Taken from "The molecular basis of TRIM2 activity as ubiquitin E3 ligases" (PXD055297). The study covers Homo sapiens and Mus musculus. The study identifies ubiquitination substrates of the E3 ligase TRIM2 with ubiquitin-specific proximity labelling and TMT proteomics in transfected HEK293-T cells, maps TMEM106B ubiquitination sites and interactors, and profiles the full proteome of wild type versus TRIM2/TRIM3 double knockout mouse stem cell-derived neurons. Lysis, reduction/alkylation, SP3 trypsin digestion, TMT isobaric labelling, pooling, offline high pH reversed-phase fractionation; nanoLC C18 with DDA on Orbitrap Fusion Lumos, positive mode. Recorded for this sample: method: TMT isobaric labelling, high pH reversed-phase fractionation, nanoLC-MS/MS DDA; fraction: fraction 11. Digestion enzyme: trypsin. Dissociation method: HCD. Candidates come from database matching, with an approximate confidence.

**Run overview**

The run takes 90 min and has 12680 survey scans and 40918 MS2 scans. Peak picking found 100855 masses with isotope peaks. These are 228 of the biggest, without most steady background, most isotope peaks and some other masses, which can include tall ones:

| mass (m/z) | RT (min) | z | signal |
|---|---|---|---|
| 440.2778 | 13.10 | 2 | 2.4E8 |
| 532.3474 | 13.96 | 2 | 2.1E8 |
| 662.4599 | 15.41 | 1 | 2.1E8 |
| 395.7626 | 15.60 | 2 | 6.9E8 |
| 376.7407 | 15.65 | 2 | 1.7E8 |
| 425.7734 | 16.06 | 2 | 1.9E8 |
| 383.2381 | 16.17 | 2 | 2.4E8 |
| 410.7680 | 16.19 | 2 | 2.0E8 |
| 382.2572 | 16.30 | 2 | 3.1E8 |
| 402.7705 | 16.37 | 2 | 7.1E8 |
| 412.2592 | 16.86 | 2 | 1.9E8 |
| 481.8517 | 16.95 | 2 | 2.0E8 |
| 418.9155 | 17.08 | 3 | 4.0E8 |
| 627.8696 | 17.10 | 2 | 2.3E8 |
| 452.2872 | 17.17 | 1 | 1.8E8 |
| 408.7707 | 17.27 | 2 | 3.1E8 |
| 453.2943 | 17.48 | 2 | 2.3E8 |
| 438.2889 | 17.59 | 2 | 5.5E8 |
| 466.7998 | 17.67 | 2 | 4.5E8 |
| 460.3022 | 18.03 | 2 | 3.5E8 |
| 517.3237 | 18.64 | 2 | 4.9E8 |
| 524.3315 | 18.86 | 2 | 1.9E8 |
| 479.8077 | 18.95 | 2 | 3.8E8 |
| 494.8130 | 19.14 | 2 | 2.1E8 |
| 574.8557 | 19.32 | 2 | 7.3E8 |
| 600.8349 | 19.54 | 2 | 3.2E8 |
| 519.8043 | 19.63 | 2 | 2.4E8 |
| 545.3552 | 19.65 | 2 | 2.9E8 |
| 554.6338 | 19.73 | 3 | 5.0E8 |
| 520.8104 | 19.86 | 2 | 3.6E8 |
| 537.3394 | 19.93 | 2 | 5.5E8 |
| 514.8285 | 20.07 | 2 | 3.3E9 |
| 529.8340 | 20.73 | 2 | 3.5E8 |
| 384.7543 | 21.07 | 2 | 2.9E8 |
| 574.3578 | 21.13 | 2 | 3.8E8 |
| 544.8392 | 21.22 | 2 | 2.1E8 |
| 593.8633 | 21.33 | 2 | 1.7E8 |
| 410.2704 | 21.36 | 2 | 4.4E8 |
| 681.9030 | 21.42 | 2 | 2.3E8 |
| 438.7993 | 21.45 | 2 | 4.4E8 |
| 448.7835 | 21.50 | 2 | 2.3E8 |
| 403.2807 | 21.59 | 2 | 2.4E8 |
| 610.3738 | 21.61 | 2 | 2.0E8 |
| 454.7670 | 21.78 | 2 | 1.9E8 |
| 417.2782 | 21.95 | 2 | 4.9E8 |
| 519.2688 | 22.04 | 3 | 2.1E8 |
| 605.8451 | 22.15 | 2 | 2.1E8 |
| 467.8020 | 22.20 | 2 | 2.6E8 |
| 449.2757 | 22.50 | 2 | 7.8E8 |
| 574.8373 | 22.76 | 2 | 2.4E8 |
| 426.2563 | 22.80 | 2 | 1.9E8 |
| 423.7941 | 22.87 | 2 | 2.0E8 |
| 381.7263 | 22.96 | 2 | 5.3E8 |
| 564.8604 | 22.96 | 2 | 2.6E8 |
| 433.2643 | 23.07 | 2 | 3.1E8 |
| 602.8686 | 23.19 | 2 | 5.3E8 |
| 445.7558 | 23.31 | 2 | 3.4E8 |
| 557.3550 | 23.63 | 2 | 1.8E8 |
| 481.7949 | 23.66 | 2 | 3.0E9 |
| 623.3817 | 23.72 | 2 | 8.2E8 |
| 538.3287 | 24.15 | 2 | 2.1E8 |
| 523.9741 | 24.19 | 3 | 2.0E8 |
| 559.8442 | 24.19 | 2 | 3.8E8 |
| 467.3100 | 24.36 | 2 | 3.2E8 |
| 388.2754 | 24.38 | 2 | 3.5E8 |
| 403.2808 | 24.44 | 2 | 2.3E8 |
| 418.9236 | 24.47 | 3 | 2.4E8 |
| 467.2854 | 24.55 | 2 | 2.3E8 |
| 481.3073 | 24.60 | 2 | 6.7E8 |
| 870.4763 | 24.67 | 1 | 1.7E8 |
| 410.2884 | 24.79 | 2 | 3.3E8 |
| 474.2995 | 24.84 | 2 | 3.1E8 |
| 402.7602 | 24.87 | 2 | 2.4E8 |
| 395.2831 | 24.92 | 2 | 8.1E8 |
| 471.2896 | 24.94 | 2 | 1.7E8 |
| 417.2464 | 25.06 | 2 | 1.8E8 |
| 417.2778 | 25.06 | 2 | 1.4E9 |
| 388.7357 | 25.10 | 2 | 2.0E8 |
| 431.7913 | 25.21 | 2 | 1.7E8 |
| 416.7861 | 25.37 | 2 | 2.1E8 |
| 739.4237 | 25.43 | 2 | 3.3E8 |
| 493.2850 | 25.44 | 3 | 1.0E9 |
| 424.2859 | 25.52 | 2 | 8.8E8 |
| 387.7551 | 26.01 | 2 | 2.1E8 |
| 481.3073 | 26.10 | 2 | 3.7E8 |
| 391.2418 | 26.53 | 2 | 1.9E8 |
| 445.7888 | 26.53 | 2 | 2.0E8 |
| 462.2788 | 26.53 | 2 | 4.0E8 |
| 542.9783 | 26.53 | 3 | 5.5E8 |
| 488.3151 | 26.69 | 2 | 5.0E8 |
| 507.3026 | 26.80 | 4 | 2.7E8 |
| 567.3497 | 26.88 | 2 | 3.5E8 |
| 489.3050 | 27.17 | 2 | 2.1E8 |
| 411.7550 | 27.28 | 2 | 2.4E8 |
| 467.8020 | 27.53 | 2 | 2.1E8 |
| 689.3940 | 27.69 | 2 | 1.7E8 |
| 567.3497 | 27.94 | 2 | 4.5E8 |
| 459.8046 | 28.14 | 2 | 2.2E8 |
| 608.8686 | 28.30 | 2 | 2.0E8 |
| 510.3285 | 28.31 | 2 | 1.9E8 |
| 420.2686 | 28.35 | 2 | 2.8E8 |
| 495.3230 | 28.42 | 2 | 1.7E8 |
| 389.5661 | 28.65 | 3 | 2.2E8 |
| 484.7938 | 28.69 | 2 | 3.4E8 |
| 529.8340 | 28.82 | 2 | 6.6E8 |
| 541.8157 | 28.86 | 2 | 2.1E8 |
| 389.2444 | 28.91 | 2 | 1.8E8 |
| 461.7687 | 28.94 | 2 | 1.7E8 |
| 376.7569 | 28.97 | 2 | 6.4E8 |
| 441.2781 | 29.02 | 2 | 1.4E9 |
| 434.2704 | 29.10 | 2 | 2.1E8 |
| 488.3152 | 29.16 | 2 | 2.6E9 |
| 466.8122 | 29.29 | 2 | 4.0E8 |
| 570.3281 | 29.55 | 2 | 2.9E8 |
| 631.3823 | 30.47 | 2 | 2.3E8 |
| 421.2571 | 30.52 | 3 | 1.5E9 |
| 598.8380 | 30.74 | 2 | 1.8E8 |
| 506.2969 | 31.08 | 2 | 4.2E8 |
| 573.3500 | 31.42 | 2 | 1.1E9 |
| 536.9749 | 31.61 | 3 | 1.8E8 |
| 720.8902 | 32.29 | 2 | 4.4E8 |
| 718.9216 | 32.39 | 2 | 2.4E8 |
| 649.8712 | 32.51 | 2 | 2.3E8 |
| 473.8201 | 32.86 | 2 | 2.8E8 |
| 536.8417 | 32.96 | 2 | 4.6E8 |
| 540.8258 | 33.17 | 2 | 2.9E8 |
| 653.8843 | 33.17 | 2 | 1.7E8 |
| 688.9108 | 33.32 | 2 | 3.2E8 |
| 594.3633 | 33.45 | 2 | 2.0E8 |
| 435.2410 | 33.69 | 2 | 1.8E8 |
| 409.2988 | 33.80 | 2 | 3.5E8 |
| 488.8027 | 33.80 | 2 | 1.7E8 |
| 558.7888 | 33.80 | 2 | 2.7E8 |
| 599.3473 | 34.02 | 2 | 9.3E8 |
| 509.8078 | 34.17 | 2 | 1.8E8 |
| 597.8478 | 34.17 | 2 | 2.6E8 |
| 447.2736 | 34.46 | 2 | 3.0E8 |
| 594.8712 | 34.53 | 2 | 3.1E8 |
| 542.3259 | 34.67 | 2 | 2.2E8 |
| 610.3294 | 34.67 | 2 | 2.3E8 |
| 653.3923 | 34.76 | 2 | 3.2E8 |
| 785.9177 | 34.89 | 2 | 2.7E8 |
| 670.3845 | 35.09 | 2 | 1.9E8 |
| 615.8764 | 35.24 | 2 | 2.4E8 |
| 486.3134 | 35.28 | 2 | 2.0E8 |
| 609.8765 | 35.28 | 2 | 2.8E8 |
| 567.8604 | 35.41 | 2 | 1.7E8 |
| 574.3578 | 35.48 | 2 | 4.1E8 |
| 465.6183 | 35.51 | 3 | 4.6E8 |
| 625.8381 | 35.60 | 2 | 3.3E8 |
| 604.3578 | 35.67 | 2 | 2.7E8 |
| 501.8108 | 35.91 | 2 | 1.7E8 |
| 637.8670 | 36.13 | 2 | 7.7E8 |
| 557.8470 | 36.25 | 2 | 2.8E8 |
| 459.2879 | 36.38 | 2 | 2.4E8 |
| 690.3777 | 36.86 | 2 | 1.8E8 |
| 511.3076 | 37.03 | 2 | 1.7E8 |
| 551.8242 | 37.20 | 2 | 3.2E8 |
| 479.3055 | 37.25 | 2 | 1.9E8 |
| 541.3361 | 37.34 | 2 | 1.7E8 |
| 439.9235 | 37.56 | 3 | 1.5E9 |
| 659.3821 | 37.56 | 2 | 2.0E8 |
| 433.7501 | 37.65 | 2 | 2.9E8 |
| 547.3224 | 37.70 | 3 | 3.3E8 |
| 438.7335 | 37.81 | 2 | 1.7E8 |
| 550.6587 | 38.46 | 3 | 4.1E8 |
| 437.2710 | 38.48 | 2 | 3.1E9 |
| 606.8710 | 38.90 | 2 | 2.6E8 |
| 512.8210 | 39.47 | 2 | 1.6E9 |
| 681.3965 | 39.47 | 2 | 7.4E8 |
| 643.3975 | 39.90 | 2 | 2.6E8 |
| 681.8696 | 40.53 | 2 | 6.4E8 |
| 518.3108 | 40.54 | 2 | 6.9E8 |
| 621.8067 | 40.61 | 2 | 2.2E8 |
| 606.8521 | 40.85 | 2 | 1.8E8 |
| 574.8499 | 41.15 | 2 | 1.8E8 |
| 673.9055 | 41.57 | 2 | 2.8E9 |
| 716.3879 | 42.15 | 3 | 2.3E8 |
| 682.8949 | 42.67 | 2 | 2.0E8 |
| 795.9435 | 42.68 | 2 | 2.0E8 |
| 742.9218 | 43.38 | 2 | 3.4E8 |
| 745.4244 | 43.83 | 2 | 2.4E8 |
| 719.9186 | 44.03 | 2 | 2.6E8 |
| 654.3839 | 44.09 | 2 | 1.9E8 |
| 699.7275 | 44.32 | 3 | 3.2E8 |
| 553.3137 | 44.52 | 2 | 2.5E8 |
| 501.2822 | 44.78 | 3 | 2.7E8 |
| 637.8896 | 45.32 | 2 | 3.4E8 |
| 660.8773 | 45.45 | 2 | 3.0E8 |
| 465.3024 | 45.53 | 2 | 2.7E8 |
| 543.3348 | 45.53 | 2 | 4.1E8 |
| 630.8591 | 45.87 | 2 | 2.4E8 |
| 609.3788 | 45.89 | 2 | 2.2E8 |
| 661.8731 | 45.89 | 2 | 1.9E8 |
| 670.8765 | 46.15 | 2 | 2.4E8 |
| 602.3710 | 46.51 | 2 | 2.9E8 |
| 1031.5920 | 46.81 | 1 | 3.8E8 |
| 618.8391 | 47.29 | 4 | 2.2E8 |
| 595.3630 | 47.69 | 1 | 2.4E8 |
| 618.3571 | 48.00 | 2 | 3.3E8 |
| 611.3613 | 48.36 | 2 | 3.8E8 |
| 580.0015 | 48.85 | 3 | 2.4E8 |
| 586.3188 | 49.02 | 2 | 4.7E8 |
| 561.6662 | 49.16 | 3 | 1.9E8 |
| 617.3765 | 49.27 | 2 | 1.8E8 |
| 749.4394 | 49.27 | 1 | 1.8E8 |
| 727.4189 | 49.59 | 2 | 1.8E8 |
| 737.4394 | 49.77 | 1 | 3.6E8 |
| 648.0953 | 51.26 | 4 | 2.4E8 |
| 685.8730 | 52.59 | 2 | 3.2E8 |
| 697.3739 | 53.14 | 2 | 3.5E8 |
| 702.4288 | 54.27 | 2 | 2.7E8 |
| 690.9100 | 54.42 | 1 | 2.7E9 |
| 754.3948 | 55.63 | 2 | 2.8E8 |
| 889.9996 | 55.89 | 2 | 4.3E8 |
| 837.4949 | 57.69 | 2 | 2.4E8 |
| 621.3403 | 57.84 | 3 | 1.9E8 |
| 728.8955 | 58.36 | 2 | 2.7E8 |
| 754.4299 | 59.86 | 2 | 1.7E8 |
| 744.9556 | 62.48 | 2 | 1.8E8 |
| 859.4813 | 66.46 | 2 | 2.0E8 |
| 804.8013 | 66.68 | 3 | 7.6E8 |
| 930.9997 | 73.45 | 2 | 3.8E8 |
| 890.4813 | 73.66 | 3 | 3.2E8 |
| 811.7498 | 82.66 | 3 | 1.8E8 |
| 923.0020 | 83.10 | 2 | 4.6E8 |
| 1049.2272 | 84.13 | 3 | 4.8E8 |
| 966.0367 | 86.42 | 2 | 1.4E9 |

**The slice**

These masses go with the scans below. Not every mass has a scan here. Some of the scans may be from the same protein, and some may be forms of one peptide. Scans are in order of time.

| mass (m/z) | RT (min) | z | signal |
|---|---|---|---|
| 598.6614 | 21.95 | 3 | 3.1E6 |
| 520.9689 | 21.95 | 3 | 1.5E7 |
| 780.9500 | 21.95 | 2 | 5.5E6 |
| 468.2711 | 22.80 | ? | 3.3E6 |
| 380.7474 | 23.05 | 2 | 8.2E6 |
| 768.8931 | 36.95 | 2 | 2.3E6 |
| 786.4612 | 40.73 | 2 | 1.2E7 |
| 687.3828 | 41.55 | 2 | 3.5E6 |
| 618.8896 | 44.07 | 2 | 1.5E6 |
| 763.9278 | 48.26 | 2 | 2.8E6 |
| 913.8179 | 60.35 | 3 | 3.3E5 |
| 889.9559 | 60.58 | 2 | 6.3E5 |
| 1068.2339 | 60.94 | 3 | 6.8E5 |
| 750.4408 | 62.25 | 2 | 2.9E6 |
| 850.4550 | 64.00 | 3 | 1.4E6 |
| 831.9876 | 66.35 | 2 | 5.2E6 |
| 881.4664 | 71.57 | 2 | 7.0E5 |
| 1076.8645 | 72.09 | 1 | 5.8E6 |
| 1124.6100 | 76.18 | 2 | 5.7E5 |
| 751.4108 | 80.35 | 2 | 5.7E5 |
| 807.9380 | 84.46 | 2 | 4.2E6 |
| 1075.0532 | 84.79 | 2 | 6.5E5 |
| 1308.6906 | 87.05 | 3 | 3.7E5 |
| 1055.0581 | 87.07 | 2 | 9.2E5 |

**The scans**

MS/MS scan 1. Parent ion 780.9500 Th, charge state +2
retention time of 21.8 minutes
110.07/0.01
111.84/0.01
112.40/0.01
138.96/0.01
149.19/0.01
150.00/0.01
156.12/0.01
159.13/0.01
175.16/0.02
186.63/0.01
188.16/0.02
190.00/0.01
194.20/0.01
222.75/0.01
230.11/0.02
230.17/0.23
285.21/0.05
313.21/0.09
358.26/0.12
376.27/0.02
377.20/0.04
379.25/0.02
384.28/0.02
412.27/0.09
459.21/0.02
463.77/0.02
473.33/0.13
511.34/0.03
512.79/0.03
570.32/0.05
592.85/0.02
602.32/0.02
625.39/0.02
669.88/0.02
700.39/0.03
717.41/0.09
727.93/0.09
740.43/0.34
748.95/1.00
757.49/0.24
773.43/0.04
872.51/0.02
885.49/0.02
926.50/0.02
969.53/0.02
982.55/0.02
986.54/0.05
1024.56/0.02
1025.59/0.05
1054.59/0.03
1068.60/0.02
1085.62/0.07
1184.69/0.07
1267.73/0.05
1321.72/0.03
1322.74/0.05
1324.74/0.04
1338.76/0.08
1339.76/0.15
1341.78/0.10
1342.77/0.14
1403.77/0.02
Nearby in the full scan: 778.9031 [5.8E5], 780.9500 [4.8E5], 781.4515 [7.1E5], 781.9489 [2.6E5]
Assignment: [TMT6plex]-M[Oxidation]VVNDAGRPK[TMT6plex], 0.99
Source protein: Heat shock cognate 71 kDa protein (Hspa8, P63017)
Peak assignments: 376.27 = y1 | 473.33 = y2 | 757.49 = y5 | 379.25 = y5(2+) | 872.51 = y6 | 1085.62 = y8 | 1184.69 = y9 | 592.85 = y9(2+) | 377.20 = b1 | 358.26 = y1-H2O | 969.53 = y7-NH3 | 1068.60 = y8-NH3 | 412.27 = b2-CH4SO | 511.34 = b3-CH4SO | 625.39 = b4-CH4SO | 748.95 = precursor-CH4SO(2+) | 230.17 = tag ion

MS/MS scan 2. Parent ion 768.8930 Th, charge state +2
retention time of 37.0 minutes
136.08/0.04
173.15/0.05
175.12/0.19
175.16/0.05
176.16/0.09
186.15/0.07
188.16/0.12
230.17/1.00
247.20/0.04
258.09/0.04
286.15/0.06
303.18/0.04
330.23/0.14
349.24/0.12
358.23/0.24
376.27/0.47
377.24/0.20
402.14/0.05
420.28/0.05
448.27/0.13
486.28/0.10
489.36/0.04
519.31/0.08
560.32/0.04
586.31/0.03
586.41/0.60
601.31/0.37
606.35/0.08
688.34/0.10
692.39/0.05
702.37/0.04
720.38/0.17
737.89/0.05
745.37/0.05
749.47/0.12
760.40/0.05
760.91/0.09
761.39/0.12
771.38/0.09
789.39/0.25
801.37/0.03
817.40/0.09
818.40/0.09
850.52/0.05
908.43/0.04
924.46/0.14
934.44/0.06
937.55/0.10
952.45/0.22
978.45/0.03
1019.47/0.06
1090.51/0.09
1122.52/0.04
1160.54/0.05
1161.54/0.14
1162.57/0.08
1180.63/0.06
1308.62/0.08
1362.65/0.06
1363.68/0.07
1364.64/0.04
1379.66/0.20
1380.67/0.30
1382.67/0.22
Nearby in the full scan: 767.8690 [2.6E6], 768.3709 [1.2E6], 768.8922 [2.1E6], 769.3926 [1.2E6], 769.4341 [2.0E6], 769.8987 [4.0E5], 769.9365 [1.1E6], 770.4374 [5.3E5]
Assignment: [TMT6plex]-FAASNPC[Carbamidomethyl]GSIQR, 0.99
Source protein: Midasin (Mdn1, A2ANY6)
Peak assignments: 175.12 = y1 | 303.18 = y2 | 560.32 = y5 | 817.40 = y7 | 1160.54 = y11 | 377.24 = b1 | 448.27 = b2 | 519.31 = b3 | 606.35 = b4 | 720.38 = b5 | 1362.65 = b11 | 286.15 = y2-NH3 | 702.37 = b5-H2O | 349.24 = a1 | 420.28 = a2 | 230.17 = tag ion | 818.40 = y7 13C
Probable co-eluting peptide: [TMT6plex]-QQDSTYPIK[TMT6plex]/2 at m/z 769.44, with 376.27 = y1 | 486.28 = b2 | 489.36 = y2 | 586.41 = y3 | 601.31 = b3 | 688.34 = b4 | 749.47 = y4 | 789.39 = b5 | 850.52 = y5 | 937.55 = y6 | 952.45 = b6

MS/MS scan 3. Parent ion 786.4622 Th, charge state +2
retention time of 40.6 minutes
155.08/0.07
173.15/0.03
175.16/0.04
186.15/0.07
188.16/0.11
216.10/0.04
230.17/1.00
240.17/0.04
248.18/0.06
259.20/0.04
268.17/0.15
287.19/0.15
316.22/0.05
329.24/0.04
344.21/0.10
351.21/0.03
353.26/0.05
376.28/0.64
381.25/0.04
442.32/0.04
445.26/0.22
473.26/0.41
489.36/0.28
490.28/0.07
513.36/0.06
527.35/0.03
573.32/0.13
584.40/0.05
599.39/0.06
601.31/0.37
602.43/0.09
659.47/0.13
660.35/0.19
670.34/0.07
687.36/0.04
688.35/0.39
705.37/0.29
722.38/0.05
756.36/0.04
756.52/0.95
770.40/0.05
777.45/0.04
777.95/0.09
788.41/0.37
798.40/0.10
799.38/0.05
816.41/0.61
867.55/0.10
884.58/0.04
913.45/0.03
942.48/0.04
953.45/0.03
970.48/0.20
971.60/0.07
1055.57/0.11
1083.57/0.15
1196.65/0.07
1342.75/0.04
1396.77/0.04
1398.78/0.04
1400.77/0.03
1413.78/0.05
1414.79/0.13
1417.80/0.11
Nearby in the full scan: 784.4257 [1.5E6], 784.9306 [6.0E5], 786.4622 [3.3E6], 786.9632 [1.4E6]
Assignment: [TMT6plex]-GGEQSQPGLLK[TMT6plex], 0.99
Source protein: Midasin (Mdn1, A2ANY6)
Peak assignments: 376.28 = y1 | 489.36 = y2 | 659.47 = y4 | 756.52 = y5 | 884.58 = y6 | 971.60 = y7 | 287.19 = b1 | 344.21 = b2 | 473.26 = b3 | 601.31 = b4 | 688.35 = b5 | 816.41 = b6 | 913.45 = b7 | 970.48 = b8 | 1083.57 = b9 | 1196.65 = b10 | 867.55 = y6-NH3 | 670.34 = b5-H2O | 798.40 = b6-H2O | 799.38 = b6-NH3 | 953.45 = b8-NH3 | 259.20 = a1 | 316.22 = a2 | 445.26 = a3 | 573.32 = a4 | 660.35 = a5 | 788.41 = a6 | 1055.57 = a9 | 777.45 = precursor-H2O(2+) | 777.95 = precursor-NH3(2+) | 155.08 = int. PG | 216.10 = int. QS | 268.17 = int. PGL | 381.25 = int. PGLL | 230.17 = tag ion

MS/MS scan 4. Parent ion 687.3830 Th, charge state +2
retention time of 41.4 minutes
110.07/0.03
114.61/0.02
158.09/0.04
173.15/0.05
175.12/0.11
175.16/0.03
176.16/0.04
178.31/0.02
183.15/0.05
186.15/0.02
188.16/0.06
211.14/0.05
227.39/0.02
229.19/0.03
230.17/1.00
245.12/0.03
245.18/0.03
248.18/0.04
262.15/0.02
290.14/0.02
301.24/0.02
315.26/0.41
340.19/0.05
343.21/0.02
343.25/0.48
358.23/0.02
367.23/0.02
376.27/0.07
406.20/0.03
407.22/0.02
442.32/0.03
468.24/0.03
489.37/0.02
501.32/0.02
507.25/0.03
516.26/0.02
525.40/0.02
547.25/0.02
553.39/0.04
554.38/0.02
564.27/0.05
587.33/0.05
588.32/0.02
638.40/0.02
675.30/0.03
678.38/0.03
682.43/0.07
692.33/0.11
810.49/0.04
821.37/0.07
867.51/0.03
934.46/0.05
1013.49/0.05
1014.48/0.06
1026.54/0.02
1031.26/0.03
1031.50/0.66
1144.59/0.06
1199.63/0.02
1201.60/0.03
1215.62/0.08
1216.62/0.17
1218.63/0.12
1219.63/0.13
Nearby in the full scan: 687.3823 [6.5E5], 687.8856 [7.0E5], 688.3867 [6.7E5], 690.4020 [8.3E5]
Assignment: [TMT6plex]-LPLEQGTGSSR, 0.99
Source protein: Cadherin EGF LAG seven-pass G-type receptor 2 (Celsr2, Q9R0M0)
Peak assignments: 175.12 = y1 | 262.15 = y2 | 406.20 = y4 | 507.25 = y5 | 564.27 = y6 | 692.33 = y7 | 821.37 = y8 | 934.46 = y9 | 1031.50 = y10 | 516.26 = y10(2+) | 343.25 = b1 | 553.39 = b3 | 682.43 = b4 | 810.49 = b5 | 867.51 = b6 | 1199.63 = b10 | 158.09 = y1-NH3 | 245.12 = y2-NH3 | 547.25 = y6-NH3 | 675.30 = y7-NH3 | 1013.49 = y10-H2O | 1014.48 = y10-NH3 | 315.26 = a1 | 525.40 = a3 | 678.38 = precursor-H2O(2+) | 183.15 = int. PL-CO | 211.14 = int. PL | 340.19 = int. PLE | 468.24 = int. PLEQ | 230.17 = tag ion

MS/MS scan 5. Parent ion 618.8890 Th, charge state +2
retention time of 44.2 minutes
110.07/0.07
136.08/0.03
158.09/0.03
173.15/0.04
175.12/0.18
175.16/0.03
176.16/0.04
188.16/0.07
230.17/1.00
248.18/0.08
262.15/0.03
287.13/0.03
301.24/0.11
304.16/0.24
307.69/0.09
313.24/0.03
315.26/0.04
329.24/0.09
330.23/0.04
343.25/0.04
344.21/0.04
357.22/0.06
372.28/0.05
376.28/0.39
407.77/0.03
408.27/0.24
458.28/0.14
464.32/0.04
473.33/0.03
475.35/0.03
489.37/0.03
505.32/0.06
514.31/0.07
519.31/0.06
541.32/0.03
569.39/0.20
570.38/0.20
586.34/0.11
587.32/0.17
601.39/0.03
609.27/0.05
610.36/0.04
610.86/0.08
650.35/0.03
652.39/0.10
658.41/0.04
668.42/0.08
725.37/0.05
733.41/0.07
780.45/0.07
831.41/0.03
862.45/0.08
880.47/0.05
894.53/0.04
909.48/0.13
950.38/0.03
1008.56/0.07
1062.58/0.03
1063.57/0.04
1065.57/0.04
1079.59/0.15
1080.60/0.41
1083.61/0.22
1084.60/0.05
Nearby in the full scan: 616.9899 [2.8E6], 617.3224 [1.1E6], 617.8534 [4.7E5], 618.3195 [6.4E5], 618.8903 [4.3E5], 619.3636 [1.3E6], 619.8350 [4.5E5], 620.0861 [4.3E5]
Assignment: none found

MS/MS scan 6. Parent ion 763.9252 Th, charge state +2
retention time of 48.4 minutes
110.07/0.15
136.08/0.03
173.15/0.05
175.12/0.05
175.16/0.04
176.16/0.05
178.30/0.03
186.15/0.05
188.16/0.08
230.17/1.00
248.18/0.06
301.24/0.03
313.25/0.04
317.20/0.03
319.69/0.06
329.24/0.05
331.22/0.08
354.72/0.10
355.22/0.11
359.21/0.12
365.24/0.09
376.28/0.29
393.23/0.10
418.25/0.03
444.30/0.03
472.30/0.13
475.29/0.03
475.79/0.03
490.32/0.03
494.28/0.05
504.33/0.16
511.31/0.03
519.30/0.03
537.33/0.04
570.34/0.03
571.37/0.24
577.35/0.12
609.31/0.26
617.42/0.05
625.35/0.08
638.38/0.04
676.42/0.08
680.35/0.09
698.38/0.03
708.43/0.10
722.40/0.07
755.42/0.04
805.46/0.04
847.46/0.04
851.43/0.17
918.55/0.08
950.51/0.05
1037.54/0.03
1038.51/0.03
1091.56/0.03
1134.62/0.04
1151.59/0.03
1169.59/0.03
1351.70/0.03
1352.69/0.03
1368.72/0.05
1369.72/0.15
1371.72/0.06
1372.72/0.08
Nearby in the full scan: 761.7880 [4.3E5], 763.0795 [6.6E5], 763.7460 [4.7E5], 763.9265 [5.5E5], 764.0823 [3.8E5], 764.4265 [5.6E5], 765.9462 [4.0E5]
Assignment: [TMT6plex]-YTDLEVSNK[TMT6plex], 0.99
Source protein: Reticulon-4 (Rtn4, Q99P72)
Peak assignments: 376.28 = y1 | 490.32 = y2 | 577.35 = y3 | 676.42 = y4 | 805.46 = y5 | 918.55 = y6 | 1134.62 = y8 | 393.23 = b1 | 494.28 = b2 | 609.31 = b3 | 722.40 = b4 | 851.43 = b5 | 950.51 = b6 | 1037.54 = b7 | 1151.59 = b8 | 365.24 = a1 | 755.42 = precursor-NH3(2+) | 136.08 = Imm-Y | 230.17 = tag ion

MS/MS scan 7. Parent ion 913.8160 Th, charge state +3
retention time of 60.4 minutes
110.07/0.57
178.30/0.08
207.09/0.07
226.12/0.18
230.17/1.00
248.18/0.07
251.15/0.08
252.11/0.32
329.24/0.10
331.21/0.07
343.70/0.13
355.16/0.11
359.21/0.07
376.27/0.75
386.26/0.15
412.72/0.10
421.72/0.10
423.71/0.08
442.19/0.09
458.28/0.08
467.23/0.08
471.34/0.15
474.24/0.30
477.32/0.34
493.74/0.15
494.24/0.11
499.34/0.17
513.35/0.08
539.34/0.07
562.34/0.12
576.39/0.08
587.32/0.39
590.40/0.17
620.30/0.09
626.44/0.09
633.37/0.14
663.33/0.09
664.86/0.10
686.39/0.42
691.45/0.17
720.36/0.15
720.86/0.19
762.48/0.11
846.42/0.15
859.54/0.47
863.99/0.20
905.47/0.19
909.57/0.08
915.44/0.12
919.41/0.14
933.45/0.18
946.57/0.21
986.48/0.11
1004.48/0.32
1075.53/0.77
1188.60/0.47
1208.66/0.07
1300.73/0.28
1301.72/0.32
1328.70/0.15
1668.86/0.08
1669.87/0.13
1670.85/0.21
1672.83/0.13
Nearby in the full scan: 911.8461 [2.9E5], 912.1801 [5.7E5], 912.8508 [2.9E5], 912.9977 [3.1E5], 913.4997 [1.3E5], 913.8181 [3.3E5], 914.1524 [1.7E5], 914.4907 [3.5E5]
Assignment: [TMT6plex]-EDLVC[Carbamidomethyl]SAALHNPQESPATLTK[TMT6plex], 0.99
Source protein: Reticulon-4 (Rtn4, Q99P72)
Peak assignments: 376.27 = y1 | 477.32 = y2 | 590.40 = y3 | 691.45 = y4 | 762.48 = y5 | 859.54 = y6 | 946.57 = y7 | 1300.73 = y10 | 359.21 = b1 | 474.24 = b2 | 587.32 = b3 | 686.39 = b4 | 846.42 = b5 | 933.45 = b6 | 1004.48 = b7 | 1075.53 = b8 | 1188.60 = b9 | 663.33 = b10(2+) | 720.36 = b11(2+) | 915.44 = b6-H2O | 986.48 = b7-H2O | 331.21 = a1 | 226.12 = int. PQ | 251.15 = int. LH | 252.11 = int. HN | 355.16 = int. PQE | 442.19 = int. PQES | 110.07 = Imm-H | 230.17 = tag ion | 720.86 = b11(2+) 13C | 1301.72 = y10 13C

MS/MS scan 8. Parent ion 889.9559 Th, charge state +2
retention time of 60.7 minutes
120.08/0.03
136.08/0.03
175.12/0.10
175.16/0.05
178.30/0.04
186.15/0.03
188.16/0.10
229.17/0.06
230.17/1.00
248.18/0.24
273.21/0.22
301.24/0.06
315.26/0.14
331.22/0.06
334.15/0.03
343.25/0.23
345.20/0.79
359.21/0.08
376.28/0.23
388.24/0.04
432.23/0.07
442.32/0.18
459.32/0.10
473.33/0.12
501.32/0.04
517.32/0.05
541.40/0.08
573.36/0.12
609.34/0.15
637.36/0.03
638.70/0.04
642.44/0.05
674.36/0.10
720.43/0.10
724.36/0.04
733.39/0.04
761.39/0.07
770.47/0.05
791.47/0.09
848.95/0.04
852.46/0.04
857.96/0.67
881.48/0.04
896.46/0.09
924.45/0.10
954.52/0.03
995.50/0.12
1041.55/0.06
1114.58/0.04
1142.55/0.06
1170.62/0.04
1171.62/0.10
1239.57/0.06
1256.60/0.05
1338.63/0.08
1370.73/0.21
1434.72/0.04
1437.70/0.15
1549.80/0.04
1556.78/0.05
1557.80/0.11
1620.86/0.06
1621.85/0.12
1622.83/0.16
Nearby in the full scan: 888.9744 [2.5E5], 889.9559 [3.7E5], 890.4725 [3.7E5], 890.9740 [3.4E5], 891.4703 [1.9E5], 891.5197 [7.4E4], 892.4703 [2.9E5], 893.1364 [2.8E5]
Assignment: [TMT6plex]-N[Deamidated]SLESYAFNM[Oxidation]K[TMT6plex], 0.99
Source protein: Heat shock cognate 71 kDa protein (Hspa8, P63017)
Peak assignments: 376.28 = y1 | 637.36 = y3 | 1434.72 = y10 | 345.20 = b1 | 432.23 = b2 | 674.36 = b4 | 761.39 = b5 | 924.45 = b6 | 995.50 = b7 | 1142.55 = b8 | 1256.60 = b9 | 459.32 = y2-CH4SO | 573.36 = y3-CH4SO | 720.43 = y4-CH4SO | 791.47 = y5-CH4SO | 1041.55 = y7-CH4SO | 1370.73 = y10-CH4SO | 1239.57 = b9-NH3 | 517.32 = a3 | 733.39 = a5 | 896.46 = a6 | 857.96 = precursor-CH4SO(2+) | 120.08 = Imm-F | 136.08 = Imm-Y | 230.17 = tag ion

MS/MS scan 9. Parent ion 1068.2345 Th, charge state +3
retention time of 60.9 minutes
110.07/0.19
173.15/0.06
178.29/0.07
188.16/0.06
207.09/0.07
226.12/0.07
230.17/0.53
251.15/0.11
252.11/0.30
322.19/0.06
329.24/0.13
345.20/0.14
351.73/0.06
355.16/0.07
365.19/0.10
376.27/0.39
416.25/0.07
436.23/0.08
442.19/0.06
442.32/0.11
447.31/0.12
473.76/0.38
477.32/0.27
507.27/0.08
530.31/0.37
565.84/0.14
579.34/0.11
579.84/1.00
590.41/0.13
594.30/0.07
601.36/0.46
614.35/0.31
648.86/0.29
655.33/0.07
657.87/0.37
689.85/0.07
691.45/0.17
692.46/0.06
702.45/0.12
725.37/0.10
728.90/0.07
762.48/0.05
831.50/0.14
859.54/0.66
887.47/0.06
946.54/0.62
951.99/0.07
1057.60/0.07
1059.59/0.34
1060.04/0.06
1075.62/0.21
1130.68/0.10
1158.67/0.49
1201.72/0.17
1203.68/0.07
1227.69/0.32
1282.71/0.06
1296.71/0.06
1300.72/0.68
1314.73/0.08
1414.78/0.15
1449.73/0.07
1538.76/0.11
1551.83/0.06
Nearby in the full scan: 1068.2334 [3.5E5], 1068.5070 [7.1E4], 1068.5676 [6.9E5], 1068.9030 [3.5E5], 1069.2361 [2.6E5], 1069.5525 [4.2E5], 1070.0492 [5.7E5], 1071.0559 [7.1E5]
Relative to scan 7, the neutral mass is about 463.26 Da heavier. Recurring here: scan 7's y1, y2, y3, y4, y5, y6 and y10. Moved by the same mass, divided by the ion's charge: that scan's b8 to 1538.76 (b10 here), b11(2+) to 951.99 (b13(2+) here).
Assignment: [TMT6plex]-DK[TMT6plex]EDLVC[Trioxidation]SAALHNPQESPATLTK[TMT6plex], 0.90
Source protein: Reticulon-4 (Rtn4, Q99P72)
Peak assignments: 376.27 = y1 | 477.32 = y2 | 590.41 = y3 | 691.45 = y4 | 762.48 = y5 | 859.54 = y6 | 1075.62 = y8 | 1203.68 = y9 | 1300.72 = y10 | 1414.78 = y11 | 1551.83 = y12 | 345.20 = b1 | 702.45 = b2 | 351.73 = b2(2+) | 831.50 = b3 | 416.25 = b3(2+) | 473.76 = b4(2+) | 1059.59 = b5 | 530.31 = b5(2+) | 1158.67 = b6 | 579.84 = b6(2+) | 655.33 = b7(2+) | 1538.76 = b10 | 951.99 = b13(2+) | 1057.60 = y8-H2O | 1282.71 = y10-H2O | 689.85 = b8-H2O(2+) | 1449.73 = b9-H2O | 725.37 = b9-H2O(2+) | 1130.68 = a6 | 226.12 = int. PQ | 251.15 = int. LH | 252.11 = int. HN | 322.19 = int. ALH | 355.16 = int. PQE | 365.19 = int. LHN | 436.23 = int. ALHN | 442.19 = int. PQES | 110.07 = Imm-H | 230.17 = tag ion

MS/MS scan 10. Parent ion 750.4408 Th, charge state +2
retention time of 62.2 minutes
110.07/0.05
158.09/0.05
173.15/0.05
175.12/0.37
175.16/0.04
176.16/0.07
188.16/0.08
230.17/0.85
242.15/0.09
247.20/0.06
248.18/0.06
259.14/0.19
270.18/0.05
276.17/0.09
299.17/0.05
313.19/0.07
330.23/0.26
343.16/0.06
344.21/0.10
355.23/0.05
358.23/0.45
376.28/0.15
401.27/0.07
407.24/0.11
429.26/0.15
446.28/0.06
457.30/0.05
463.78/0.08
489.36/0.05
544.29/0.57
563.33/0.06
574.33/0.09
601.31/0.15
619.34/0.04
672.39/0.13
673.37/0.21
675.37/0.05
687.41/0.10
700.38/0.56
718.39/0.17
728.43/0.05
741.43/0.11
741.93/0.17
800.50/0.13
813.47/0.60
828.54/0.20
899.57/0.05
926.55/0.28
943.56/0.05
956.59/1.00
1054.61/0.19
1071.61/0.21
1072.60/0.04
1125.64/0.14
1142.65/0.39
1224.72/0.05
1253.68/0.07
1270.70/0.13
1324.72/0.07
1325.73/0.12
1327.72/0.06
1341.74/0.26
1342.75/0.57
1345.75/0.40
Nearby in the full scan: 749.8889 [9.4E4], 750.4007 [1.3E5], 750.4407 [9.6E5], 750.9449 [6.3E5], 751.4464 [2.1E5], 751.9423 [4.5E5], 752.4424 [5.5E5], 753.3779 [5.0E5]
Assignment: [TMT6plex]-QADGVLLQAVTR, 0.99
Source protein: Cadherin EGF LAG seven-pass G-type receptor 2 (Celsr2, Q9R0M0)
Peak assignments: 175.12 = y1 | 276.17 = y2 | 446.28 = y4 | 574.33 = y5 | 687.41 = y6 | 344.21 = y6(2+) | 800.50 = y7 | 899.57 = y8 | 956.59 = y9 | 1071.61 = y10 | 1142.65 = y11 | 358.23 = b1 | 429.26 = b2 | 544.29 = b3 | 601.31 = b4 | 700.38 = b5 | 813.47 = b6 | 926.55 = b7 | 1054.61 = b8 | 1125.64 = b9 | 1224.72 = b10 | 158.09 = y1-NH3 | 259.14 = y2-NH3 | 330.23 = a1 | 401.27 = a2 | 672.39 = a5 | 741.43 = precursor-H2O(2+) | 741.93 = precursor-NH3(2+) | 242.15 = int. LQ | 270.18 = int. GVL | 299.17 = int. QAV | 313.19 = int. LQA | 343.16 = int. ADGV | 355.23 = int. LLQ | 230.17 = tag ion

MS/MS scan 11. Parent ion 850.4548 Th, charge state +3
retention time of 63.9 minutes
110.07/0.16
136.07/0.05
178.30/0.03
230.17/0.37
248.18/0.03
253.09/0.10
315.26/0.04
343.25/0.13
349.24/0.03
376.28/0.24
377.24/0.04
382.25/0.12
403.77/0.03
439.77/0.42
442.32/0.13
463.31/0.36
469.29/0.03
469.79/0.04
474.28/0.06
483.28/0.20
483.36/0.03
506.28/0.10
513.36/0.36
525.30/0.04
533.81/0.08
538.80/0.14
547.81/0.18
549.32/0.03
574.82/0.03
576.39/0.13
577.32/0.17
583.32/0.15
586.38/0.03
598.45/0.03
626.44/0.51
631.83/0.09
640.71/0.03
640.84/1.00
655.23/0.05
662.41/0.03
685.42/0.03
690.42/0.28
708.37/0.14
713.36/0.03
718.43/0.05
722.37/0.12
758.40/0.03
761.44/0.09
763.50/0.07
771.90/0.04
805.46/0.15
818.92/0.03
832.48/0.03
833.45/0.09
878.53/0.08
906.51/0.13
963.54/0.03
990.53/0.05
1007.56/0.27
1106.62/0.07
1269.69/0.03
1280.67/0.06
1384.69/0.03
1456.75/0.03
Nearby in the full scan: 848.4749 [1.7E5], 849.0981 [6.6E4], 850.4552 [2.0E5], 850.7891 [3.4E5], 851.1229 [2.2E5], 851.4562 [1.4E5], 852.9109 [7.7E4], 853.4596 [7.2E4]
Assignment: [TMT6plex]-LVAIHDSEADYVTTDNLSK[TMT6plex], 0.99
Source protein: Reticulon-4 (Rtn4, Q99P72)
Peak assignments: 376.28 = y1 | 463.31 = y2 | 576.39 = y3 | 805.46 = y5 | 906.51 = y6 | 1007.56 = y7 | 1106.62 = y8 | 1269.69 = y9 | 343.25 = b1 | 442.32 = b2 | 513.36 = b3 | 626.44 = b4 | 763.50 = b5 | 382.25 = b5(2+) | 878.53 = b6 | 439.77 = b6(2+) | 483.28 = b7(2+) | 547.81 = b8(2+) | 583.32 = b9(2+) | 1280.67 = b10 | 640.84 = b10(2+) | 722.37 = b11(2+) | 771.90 = b12(2+) | 990.53 = y7-NH3 | 474.28 = b7-H2O(2+) | 538.80 = b8-H2O(2+) | 631.83 = b10-H2O(2+) | 713.36 = b11-H2O(2+) | 315.26 = a1 | 253.09 = int. HD | 110.07 = Imm-H | 136.07 = Imm-Y | 230.17 = tag ion

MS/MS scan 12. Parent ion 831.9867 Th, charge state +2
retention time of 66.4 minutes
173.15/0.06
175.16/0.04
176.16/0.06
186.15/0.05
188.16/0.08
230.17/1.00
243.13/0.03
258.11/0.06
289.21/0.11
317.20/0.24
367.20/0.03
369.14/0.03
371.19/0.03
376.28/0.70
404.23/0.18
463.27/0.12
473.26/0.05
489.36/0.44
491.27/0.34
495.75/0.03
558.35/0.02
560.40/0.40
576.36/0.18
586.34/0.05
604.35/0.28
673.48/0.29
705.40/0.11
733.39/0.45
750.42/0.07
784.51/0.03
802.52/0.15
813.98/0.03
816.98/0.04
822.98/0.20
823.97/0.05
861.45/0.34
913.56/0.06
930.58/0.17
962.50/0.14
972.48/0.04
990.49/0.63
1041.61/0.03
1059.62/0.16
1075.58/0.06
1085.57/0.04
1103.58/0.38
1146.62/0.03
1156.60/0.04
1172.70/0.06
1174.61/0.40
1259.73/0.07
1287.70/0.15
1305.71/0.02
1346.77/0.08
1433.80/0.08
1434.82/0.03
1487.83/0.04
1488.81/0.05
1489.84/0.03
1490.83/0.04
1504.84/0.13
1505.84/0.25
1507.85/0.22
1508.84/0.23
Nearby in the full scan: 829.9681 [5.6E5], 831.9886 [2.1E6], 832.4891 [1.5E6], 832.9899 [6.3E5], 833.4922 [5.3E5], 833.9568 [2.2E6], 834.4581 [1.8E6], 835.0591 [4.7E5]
Assignment: [TMT6plex]-SSSLEQELALK[TMT6plex], 0.99
Source protein: Midasin (Mdn1, A2ANY6)
Peak assignments: 376.28 = y1 | 489.36 = y2 | 560.40 = y3 | 673.48 = y4 | 802.52 = y5 | 930.58 = y6 | 1059.62 = y7 | 1172.70 = y8 | 1259.73 = y9 | 1346.77 = y10 | 317.20 = b1 | 404.23 = b2 | 491.27 = b3 | 604.35 = b4 | 733.39 = b5 | 861.45 = b6 | 990.49 = b7 | 1103.58 = b8 | 1174.61 = b9 | 1287.70 = b10 | 784.51 = y5-H2O | 913.56 = y6-NH3 | 1041.61 = y7-H2O | 473.26 = b3-H2O | 586.34 = b4-H2O | 972.48 = b7-H2O | 1085.57 = b8-H2O | 1156.60 = b9-H2O | 289.21 = a1 | 463.27 = a3 | 576.36 = a4 | 705.40 = a5 | 962.50 = a7 | 1075.58 = a8 | 1146.62 = a9 | 822.98 = precursor-H2O(2+) | 243.13 = int. LE | 258.11 = int. EQ | 371.19 = int. LEQ | 230.17 = tag ion

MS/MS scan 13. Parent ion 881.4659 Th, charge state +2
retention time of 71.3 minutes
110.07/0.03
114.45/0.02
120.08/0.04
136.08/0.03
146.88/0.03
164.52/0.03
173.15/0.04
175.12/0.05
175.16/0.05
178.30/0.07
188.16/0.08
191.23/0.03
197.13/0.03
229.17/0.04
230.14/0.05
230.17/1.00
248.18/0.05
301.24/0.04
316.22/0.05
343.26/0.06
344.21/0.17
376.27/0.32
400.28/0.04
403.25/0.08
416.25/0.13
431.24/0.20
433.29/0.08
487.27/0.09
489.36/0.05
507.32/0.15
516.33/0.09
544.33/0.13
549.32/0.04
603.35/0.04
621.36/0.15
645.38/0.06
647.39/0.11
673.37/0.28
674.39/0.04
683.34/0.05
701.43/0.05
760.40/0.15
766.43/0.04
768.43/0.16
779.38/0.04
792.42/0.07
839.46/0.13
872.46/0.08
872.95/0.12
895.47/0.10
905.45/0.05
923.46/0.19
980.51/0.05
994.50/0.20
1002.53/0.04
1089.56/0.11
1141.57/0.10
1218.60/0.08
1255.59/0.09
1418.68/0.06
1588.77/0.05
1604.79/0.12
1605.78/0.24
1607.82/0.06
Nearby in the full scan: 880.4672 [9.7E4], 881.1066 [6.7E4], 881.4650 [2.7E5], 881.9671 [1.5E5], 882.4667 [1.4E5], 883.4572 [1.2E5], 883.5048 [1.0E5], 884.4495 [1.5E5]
Assignment: [TMT6plex]-NSLESYAFNMK[TMT6plex], 0.99
Source protein: Heat shock cognate 71 kDa protein (Hspa8, P63017)
Peak assignments: 376.27 = y1 | 507.32 = y2 | 621.36 = y3 | 768.43 = y4 | 839.46 = y5 | 1002.53 = y6 | 1089.56 = y7 | 1218.60 = y8 | 344.21 = b1 | 431.24 = b2 | 544.33 = b3 | 673.37 = b4 | 760.40 = b5 | 923.46 = b6 | 994.50 = b7 | 1141.57 = b8 | 603.35 = y3-H2O | 905.45 = b6-H2O | 316.22 = a1 | 403.25 = a2 | 516.33 = a3 | 645.38 = a4 | 895.47 = a6 | 872.46 = precursor-H2O(2+) | 872.95 = precursor-NH3(2+) | 120.08 = Imm-F | 136.08 = Imm-Y | 230.17 = tag ion

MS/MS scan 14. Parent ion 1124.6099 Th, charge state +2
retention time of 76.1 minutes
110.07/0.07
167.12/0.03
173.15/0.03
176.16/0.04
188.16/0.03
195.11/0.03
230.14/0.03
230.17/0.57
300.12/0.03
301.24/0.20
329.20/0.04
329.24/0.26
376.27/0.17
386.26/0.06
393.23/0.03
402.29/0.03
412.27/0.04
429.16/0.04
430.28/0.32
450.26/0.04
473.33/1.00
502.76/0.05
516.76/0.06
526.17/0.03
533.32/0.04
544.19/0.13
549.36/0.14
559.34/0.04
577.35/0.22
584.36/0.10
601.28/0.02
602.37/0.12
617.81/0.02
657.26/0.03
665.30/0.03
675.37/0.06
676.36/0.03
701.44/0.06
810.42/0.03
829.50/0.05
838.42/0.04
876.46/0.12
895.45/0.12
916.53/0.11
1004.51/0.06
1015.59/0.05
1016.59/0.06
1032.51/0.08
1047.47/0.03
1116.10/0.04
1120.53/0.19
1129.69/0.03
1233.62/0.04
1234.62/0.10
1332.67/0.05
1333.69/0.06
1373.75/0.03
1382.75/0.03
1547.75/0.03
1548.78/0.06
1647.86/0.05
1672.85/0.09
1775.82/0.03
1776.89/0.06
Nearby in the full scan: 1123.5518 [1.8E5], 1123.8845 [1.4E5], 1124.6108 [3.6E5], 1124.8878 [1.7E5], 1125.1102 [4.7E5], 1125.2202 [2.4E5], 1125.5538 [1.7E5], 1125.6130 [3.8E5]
Assignment: [TMT6plex]-VTFPSDEDIVSGAVEPK[TMT6plex], 0.99
Source protein: Protein phosphatase 1 regulatory subunit 37 (Ppp1r37, Q8BKR5)
Peak assignments: 376.27 = y1 | 473.33 = y2 | 602.37 = y3 | 701.44 = y4 | 829.50 = y6 | 916.53 = y7 | 1015.59 = y8 | 329.24 = b1 | 430.28 = b2 | 577.35 = b3 | 876.46 = b6 | 1120.53 = b8 | 1233.62 = b9 | 584.36 = y3-H2O | 412.27 = b2-H2O | 559.34 = b3-H2O | 301.24 = a1 | 402.29 = a2 | 549.36 = a3 | 300.12 = int. PSD | 429.16 = int. PSDE | 544.19 = int. PSDED | 230.17 = tag ion | 1016.59 = y8 13C

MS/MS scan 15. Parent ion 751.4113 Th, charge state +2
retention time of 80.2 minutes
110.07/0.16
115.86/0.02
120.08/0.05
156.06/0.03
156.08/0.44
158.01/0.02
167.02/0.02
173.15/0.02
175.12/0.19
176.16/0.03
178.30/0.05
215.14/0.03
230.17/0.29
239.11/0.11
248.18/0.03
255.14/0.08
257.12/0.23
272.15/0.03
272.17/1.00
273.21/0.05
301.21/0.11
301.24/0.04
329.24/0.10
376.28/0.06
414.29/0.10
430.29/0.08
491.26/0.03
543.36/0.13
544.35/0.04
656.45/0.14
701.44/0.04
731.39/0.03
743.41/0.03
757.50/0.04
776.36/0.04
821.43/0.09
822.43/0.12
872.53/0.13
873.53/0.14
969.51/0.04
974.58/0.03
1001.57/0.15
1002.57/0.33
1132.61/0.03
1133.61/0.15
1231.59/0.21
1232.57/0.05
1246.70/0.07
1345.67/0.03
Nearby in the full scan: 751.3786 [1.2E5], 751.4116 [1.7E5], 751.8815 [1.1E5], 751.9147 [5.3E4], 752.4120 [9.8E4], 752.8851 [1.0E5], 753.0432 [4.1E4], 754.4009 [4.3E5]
Assignment: [TMT6plex]-VTIITDEMLTH, 0.99
Source protein: Cadherin EGF LAG seven-pass G-type receptor 2 (Celsr2, Q9R0M0)
Peak assignments: 156.08 = y1 | 257.12 = y2 | 329.24 = b1 | 430.29 = b2 | 656.45 = b4 | 757.50 = b5 | 872.53 = b6 | 1001.57 = b7 | 1132.61 = b8 | 239.11 = y2-H2O | 301.24 = a1 | 110.07 = Imm-H | 230.17 = tag ion | 873.53 = b6 13C

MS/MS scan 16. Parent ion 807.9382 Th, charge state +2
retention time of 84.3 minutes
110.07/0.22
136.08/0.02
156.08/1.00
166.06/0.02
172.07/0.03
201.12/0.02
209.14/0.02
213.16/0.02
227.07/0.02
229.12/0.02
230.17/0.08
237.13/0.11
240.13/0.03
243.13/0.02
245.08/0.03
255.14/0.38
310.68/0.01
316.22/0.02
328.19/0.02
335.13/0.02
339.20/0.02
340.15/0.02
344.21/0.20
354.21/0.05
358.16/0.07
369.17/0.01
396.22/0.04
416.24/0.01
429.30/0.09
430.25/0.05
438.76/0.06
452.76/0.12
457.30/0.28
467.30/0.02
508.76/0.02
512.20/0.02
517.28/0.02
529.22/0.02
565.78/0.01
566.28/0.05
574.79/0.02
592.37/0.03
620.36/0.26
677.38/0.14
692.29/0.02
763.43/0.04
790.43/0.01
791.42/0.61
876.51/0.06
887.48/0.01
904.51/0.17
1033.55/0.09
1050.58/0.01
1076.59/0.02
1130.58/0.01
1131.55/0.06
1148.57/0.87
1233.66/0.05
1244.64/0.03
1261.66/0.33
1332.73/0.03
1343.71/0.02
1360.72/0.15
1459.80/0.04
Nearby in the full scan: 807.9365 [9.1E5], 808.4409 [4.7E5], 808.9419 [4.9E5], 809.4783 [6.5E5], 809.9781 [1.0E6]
Assignment: [TMT6plex]-NIYGNIEDLVVH, 0.99
Source protein: Alkyldihydroxyacetonephosphate synthase, peroxisomal (Agps, Q8C0I1)
Peak assignments: 156.08 = y1 | 255.14 = y2 | 354.21 = y3 | 467.30 = y4 | 344.21 = b1 | 457.30 = b2 | 620.36 = b3 | 677.38 = b4 | 791.42 = b5 | 904.51 = b6 | 1033.55 = b7 | 1148.57 = b8 | 1261.66 = b9 | 1360.72 = b10 | 1459.80 = b11 | 237.13 = y2-H2O | 887.48 = b6-NH3 | 1131.55 = b8-NH3 | 1244.64 = b9-NH3 | 1343.71 = b10-NH3 | 316.22 = a1 | 429.30 = a2 | 592.37 = a3 | 763.43 = a5 | 876.51 = a6 | 1233.66 = a9 | 1332.73 = a10 | 172.07 = int. GN | 201.12 = int. DL-CO | 213.16 = int. LV | 227.07 = int. ED-H2O | 229.12 = int. DL | 243.13 = int. IE | 245.08 = int. ED | 328.19 = int. DLV | 335.13 = int. YGN | 340.15 = int. IED-H2O | 358.16 = int. IED | 110.07 = Imm-H | 136.08 = Imm-Y | 230.17 = tag ion

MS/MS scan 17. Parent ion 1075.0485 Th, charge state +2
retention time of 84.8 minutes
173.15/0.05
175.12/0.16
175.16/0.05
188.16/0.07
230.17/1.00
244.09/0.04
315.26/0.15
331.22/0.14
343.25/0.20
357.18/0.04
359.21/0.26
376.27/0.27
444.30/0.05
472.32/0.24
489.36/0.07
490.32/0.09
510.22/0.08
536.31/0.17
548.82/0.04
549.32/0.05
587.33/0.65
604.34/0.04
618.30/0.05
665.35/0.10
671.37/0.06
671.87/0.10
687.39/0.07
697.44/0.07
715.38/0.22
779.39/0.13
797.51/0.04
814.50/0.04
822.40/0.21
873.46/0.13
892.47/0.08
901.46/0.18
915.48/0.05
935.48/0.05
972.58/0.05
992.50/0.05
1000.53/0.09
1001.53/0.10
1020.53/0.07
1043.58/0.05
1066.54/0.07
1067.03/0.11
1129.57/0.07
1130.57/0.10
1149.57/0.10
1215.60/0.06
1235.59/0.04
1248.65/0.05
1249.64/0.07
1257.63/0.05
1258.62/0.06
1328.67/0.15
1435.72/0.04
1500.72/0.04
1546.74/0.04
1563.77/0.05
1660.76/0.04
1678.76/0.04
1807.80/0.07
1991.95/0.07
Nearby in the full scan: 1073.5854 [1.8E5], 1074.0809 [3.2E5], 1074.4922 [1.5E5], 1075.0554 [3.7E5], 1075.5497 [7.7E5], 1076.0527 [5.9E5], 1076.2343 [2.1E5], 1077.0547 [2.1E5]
Assignment: [TMT6plex]-ELDQWVEQLNEC[Carbamidomethyl]K[TMT6plex], 0.99
Source protein: Serine/threonine-protein phosphatase 2A catalytic subunit beta isoform (Ppp2cb, P62715)
Peak assignments: 376.27 = y1 | 536.31 = y2 | 665.35 = y3 | 779.39 = y4 | 892.47 = y5 | 1020.53 = y6 | 1149.57 = y7 | 1248.65 = y8 | 359.21 = b1 | 587.33 = b3 | 715.38 = b4 | 901.46 = b5 | 1000.53 = b6 | 1129.57 = b7 | 1257.63 = b8 | 331.22 = a1 | 444.30 = a2 | 687.39 = a4 | 873.46 = a5 | 1066.54 = precursor-NH3(2+) | 357.18 = int. LDQ | 230.17 = tag ion | 1001.53 = b6 13C | 1067.03 = precursor-NH3(2+) 13C | 1249.64 = y8 13C | 1258.62 = b8 13C

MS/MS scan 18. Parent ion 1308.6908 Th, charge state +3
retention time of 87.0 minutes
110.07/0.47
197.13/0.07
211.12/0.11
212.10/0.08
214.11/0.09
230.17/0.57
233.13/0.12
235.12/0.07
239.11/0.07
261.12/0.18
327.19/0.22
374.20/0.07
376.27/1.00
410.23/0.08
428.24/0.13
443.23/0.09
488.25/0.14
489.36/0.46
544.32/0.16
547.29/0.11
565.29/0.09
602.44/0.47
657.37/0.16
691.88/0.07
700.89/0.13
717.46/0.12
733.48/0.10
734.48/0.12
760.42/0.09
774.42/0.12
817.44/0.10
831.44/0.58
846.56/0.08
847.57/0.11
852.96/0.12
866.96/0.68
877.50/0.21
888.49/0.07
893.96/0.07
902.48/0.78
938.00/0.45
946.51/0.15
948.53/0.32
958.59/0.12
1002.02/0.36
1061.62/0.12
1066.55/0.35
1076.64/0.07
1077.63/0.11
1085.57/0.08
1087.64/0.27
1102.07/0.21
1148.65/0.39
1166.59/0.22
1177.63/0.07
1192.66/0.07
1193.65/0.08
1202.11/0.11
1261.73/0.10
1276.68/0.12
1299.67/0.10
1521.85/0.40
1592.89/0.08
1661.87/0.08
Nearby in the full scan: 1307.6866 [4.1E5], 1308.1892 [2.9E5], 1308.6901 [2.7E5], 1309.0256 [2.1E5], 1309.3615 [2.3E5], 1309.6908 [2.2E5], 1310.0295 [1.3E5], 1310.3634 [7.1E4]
Assignment: [TMT6plex]-EEIK[TMT6plex]EPESFNAAAQEAEAPYISIAC[Carbamidomethyl]DLIK[TMT6plex], 0.99
Source protein: Reticulon-4 (Rtn4, Q99P72)
Peak assignments: 376.27 = y1 | 489.36 = y2 | 602.44 = y3 | 717.46 = y4 | 877.50 = y5 | 948.53 = y6 | 1061.62 = y7 | 1148.65 = y8 | 1261.73 = y9 | 1521.85 = y11 | 1592.89 = y12 | 488.25 = b2 | 958.59 = b4 | 1087.64 = b5 | 544.32 = b5(2+) | 657.37 = b7(2+) | 700.89 = b8(2+) | 774.42 = b9(2+) | 1661.87 = b10 | 831.44 = b10(2+) | 866.96 = b11(2+) | 902.48 = b12(2+) | 938.00 = b13(2+) | 1002.02 = b14(2+) | 1066.55 = b15(2+) | 1102.07 = b16(2+) | 1166.59 = b17(2+) | 1202.11 = b18(2+) | 852.96 = y13-NH3(2+) | 691.88 = b8-H2O(2+) | 893.96 = b12-NH3(2+) | 233.13 = int. PY-CO | 261.12 = int. PY | 374.20 = int. PYI | 230.17 = tag ion

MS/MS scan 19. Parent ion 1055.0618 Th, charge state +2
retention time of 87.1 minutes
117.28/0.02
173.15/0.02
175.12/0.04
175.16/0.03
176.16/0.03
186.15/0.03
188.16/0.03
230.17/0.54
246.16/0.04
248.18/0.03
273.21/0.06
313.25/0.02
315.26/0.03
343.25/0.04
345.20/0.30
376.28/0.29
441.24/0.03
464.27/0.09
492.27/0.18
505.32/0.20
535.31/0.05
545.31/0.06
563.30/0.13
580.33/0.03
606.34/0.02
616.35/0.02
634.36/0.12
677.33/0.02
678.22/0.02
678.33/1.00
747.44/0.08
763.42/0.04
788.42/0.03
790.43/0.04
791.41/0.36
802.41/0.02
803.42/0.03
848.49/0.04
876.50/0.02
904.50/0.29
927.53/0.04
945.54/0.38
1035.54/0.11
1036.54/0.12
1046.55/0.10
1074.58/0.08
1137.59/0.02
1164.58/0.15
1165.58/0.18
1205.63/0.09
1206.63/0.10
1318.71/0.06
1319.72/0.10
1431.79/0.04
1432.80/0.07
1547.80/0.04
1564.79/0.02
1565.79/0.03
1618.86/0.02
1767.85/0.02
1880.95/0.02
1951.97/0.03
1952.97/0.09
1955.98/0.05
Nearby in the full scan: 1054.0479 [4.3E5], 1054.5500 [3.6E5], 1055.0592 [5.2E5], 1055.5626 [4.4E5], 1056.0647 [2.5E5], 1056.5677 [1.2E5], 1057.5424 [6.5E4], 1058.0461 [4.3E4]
Assignment: [TMT6plex]-DFADILMEPTLEEK[TMT6plex], 0.99
Source protein: Midasin (Mdn1, A2ANY6)
Peak assignments: 376.28 = y1 | 505.32 = y2 | 634.36 = y3 | 747.44 = y4 | 848.49 = y5 | 945.54 = y6 | 1074.58 = y7 | 1205.63 = y8 | 1318.71 = y9 | 1431.79 = y10 | 345.20 = b1 | 492.27 = b2 | 563.30 = b3 | 678.33 = b4 | 791.41 = b5 | 904.50 = b6 | 1035.54 = b7 | 1164.58 = b8 | 616.35 = y3-H2O | 927.53 = y6-H2O | 464.27 = a2 | 535.31 = a3 | 763.42 = a5 | 876.50 = a6 | 1046.55 = precursor-NH3(2+) | 441.24 = int. EPTL | 230.17 = tag ion | 1036.54 = b7 13C | 1165.58 = b8 13C | 1206.63 = y8 13C

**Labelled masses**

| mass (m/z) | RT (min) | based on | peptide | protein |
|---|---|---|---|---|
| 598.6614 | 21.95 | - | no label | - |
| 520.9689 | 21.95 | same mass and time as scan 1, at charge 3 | [TMT6plex]-M[Oxidation]VVNDAGRPK[TMT6plex] | Hspa8 |
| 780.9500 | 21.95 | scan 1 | [TMT6plex]-M[Oxidation]VVNDAGRPK[TMT6plex] | Hspa8 |
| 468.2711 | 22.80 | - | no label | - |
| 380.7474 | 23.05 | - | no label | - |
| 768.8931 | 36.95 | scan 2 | [TMT6plex]-FAASNPC[Carbamidomethyl]GSIQR | Mdn1 |
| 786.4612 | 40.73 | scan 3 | [TMT6plex]-GGEQSQPGLLK[TMT6plex] | Mdn1 |
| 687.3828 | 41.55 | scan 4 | [TMT6plex]-LPLEQGTGSSR | Celsr2 |
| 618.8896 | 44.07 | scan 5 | no label | - |
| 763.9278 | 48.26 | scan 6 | [TMT6plex]-YTDLEVSNK[TMT6plex] | Rtn4 |
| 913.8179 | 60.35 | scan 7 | [TMT6plex]-EDLVC[Carbamidomethyl]SAALHNPQESPATLTK[TMT6plex] | Rtn4 |
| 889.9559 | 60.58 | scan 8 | [TMT6plex]-N[Deamidated]SLESYAFNM[Oxidation]K[TMT6plex] | Hspa8 |
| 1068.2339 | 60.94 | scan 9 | [TMT6plex]-DK[TMT6plex]EDLVC[Trioxidation]SAALHNPQESPATLTK[TMT6plex] | Rtn4 |
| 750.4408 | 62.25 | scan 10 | [TMT6plex]-QADGVLLQAVTR | Celsr2 |
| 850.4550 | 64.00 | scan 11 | [TMT6plex]-LVAIHDSEADYVTTDNLSK[TMT6plex] | Rtn4 |
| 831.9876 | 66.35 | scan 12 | [TMT6plex]-SSSLEQELALK[TMT6plex] | Mdn1 |
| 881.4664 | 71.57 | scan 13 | [TMT6plex]-NSLESYAFNMK[TMT6plex] | Hspa8 |
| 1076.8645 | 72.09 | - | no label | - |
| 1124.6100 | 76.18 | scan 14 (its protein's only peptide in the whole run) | [TMT6plex]-VTFPSDEDIVSGAVEPK[TMT6plex] | Ppp1r37 (rests on one peptide) |
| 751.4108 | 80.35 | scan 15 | [TMT6plex]-VTIITDEMLTH | Celsr2 |
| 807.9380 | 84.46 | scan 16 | [TMT6plex]-NIYGNIEDLVVH | Agps |
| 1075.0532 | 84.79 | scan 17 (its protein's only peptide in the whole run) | [TMT6plex]-ELDQWVEQLNEC[Carbamidomethyl]K[TMT6plex] | Ppp2cb (rests on one peptide) |
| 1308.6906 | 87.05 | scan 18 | [TMT6plex]-EEIK[TMT6plex]EPESFNAAAQEAEAPYISIAC[Carbamidomethyl]DLIK[TMT6plex] | Rtn4 |
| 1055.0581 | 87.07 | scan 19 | [TMT6plex]-DFADILMEPTLEEK[TMT6plex] | Mdn1 |

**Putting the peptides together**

- Scans 1, 8 and 13: 2 peptides of Heat shock cognate 71 kDa protein (Hspa8, P63017). These scans cover residues 93-102 and 540-550 of its 646 residues.
- Scans 2, 3, 12 and 19: 4 peptides of Midasin (Mdn1, A2ANY6). These scans cover residues 290-300, 776-786, 969-980 and 3575-3588 of its 5589 residues.
- Scans 4, 10 and 15: 3 peptides of Cadherin EGF LAG seven-pass G-type receptor 2 (Celsr2, Q9R0M0). These scans cover residues 1117-1127, 1648-1659 and 2852-2862 of its 2919 residues.
- Scans 6, 7, 9, 11 and 18: 5 peptides of Reticulon-4 (Rtn4, Q99P72). These scans cover residues 313-335, 497-515, 653-681 and 861-869 of its 1162 residues.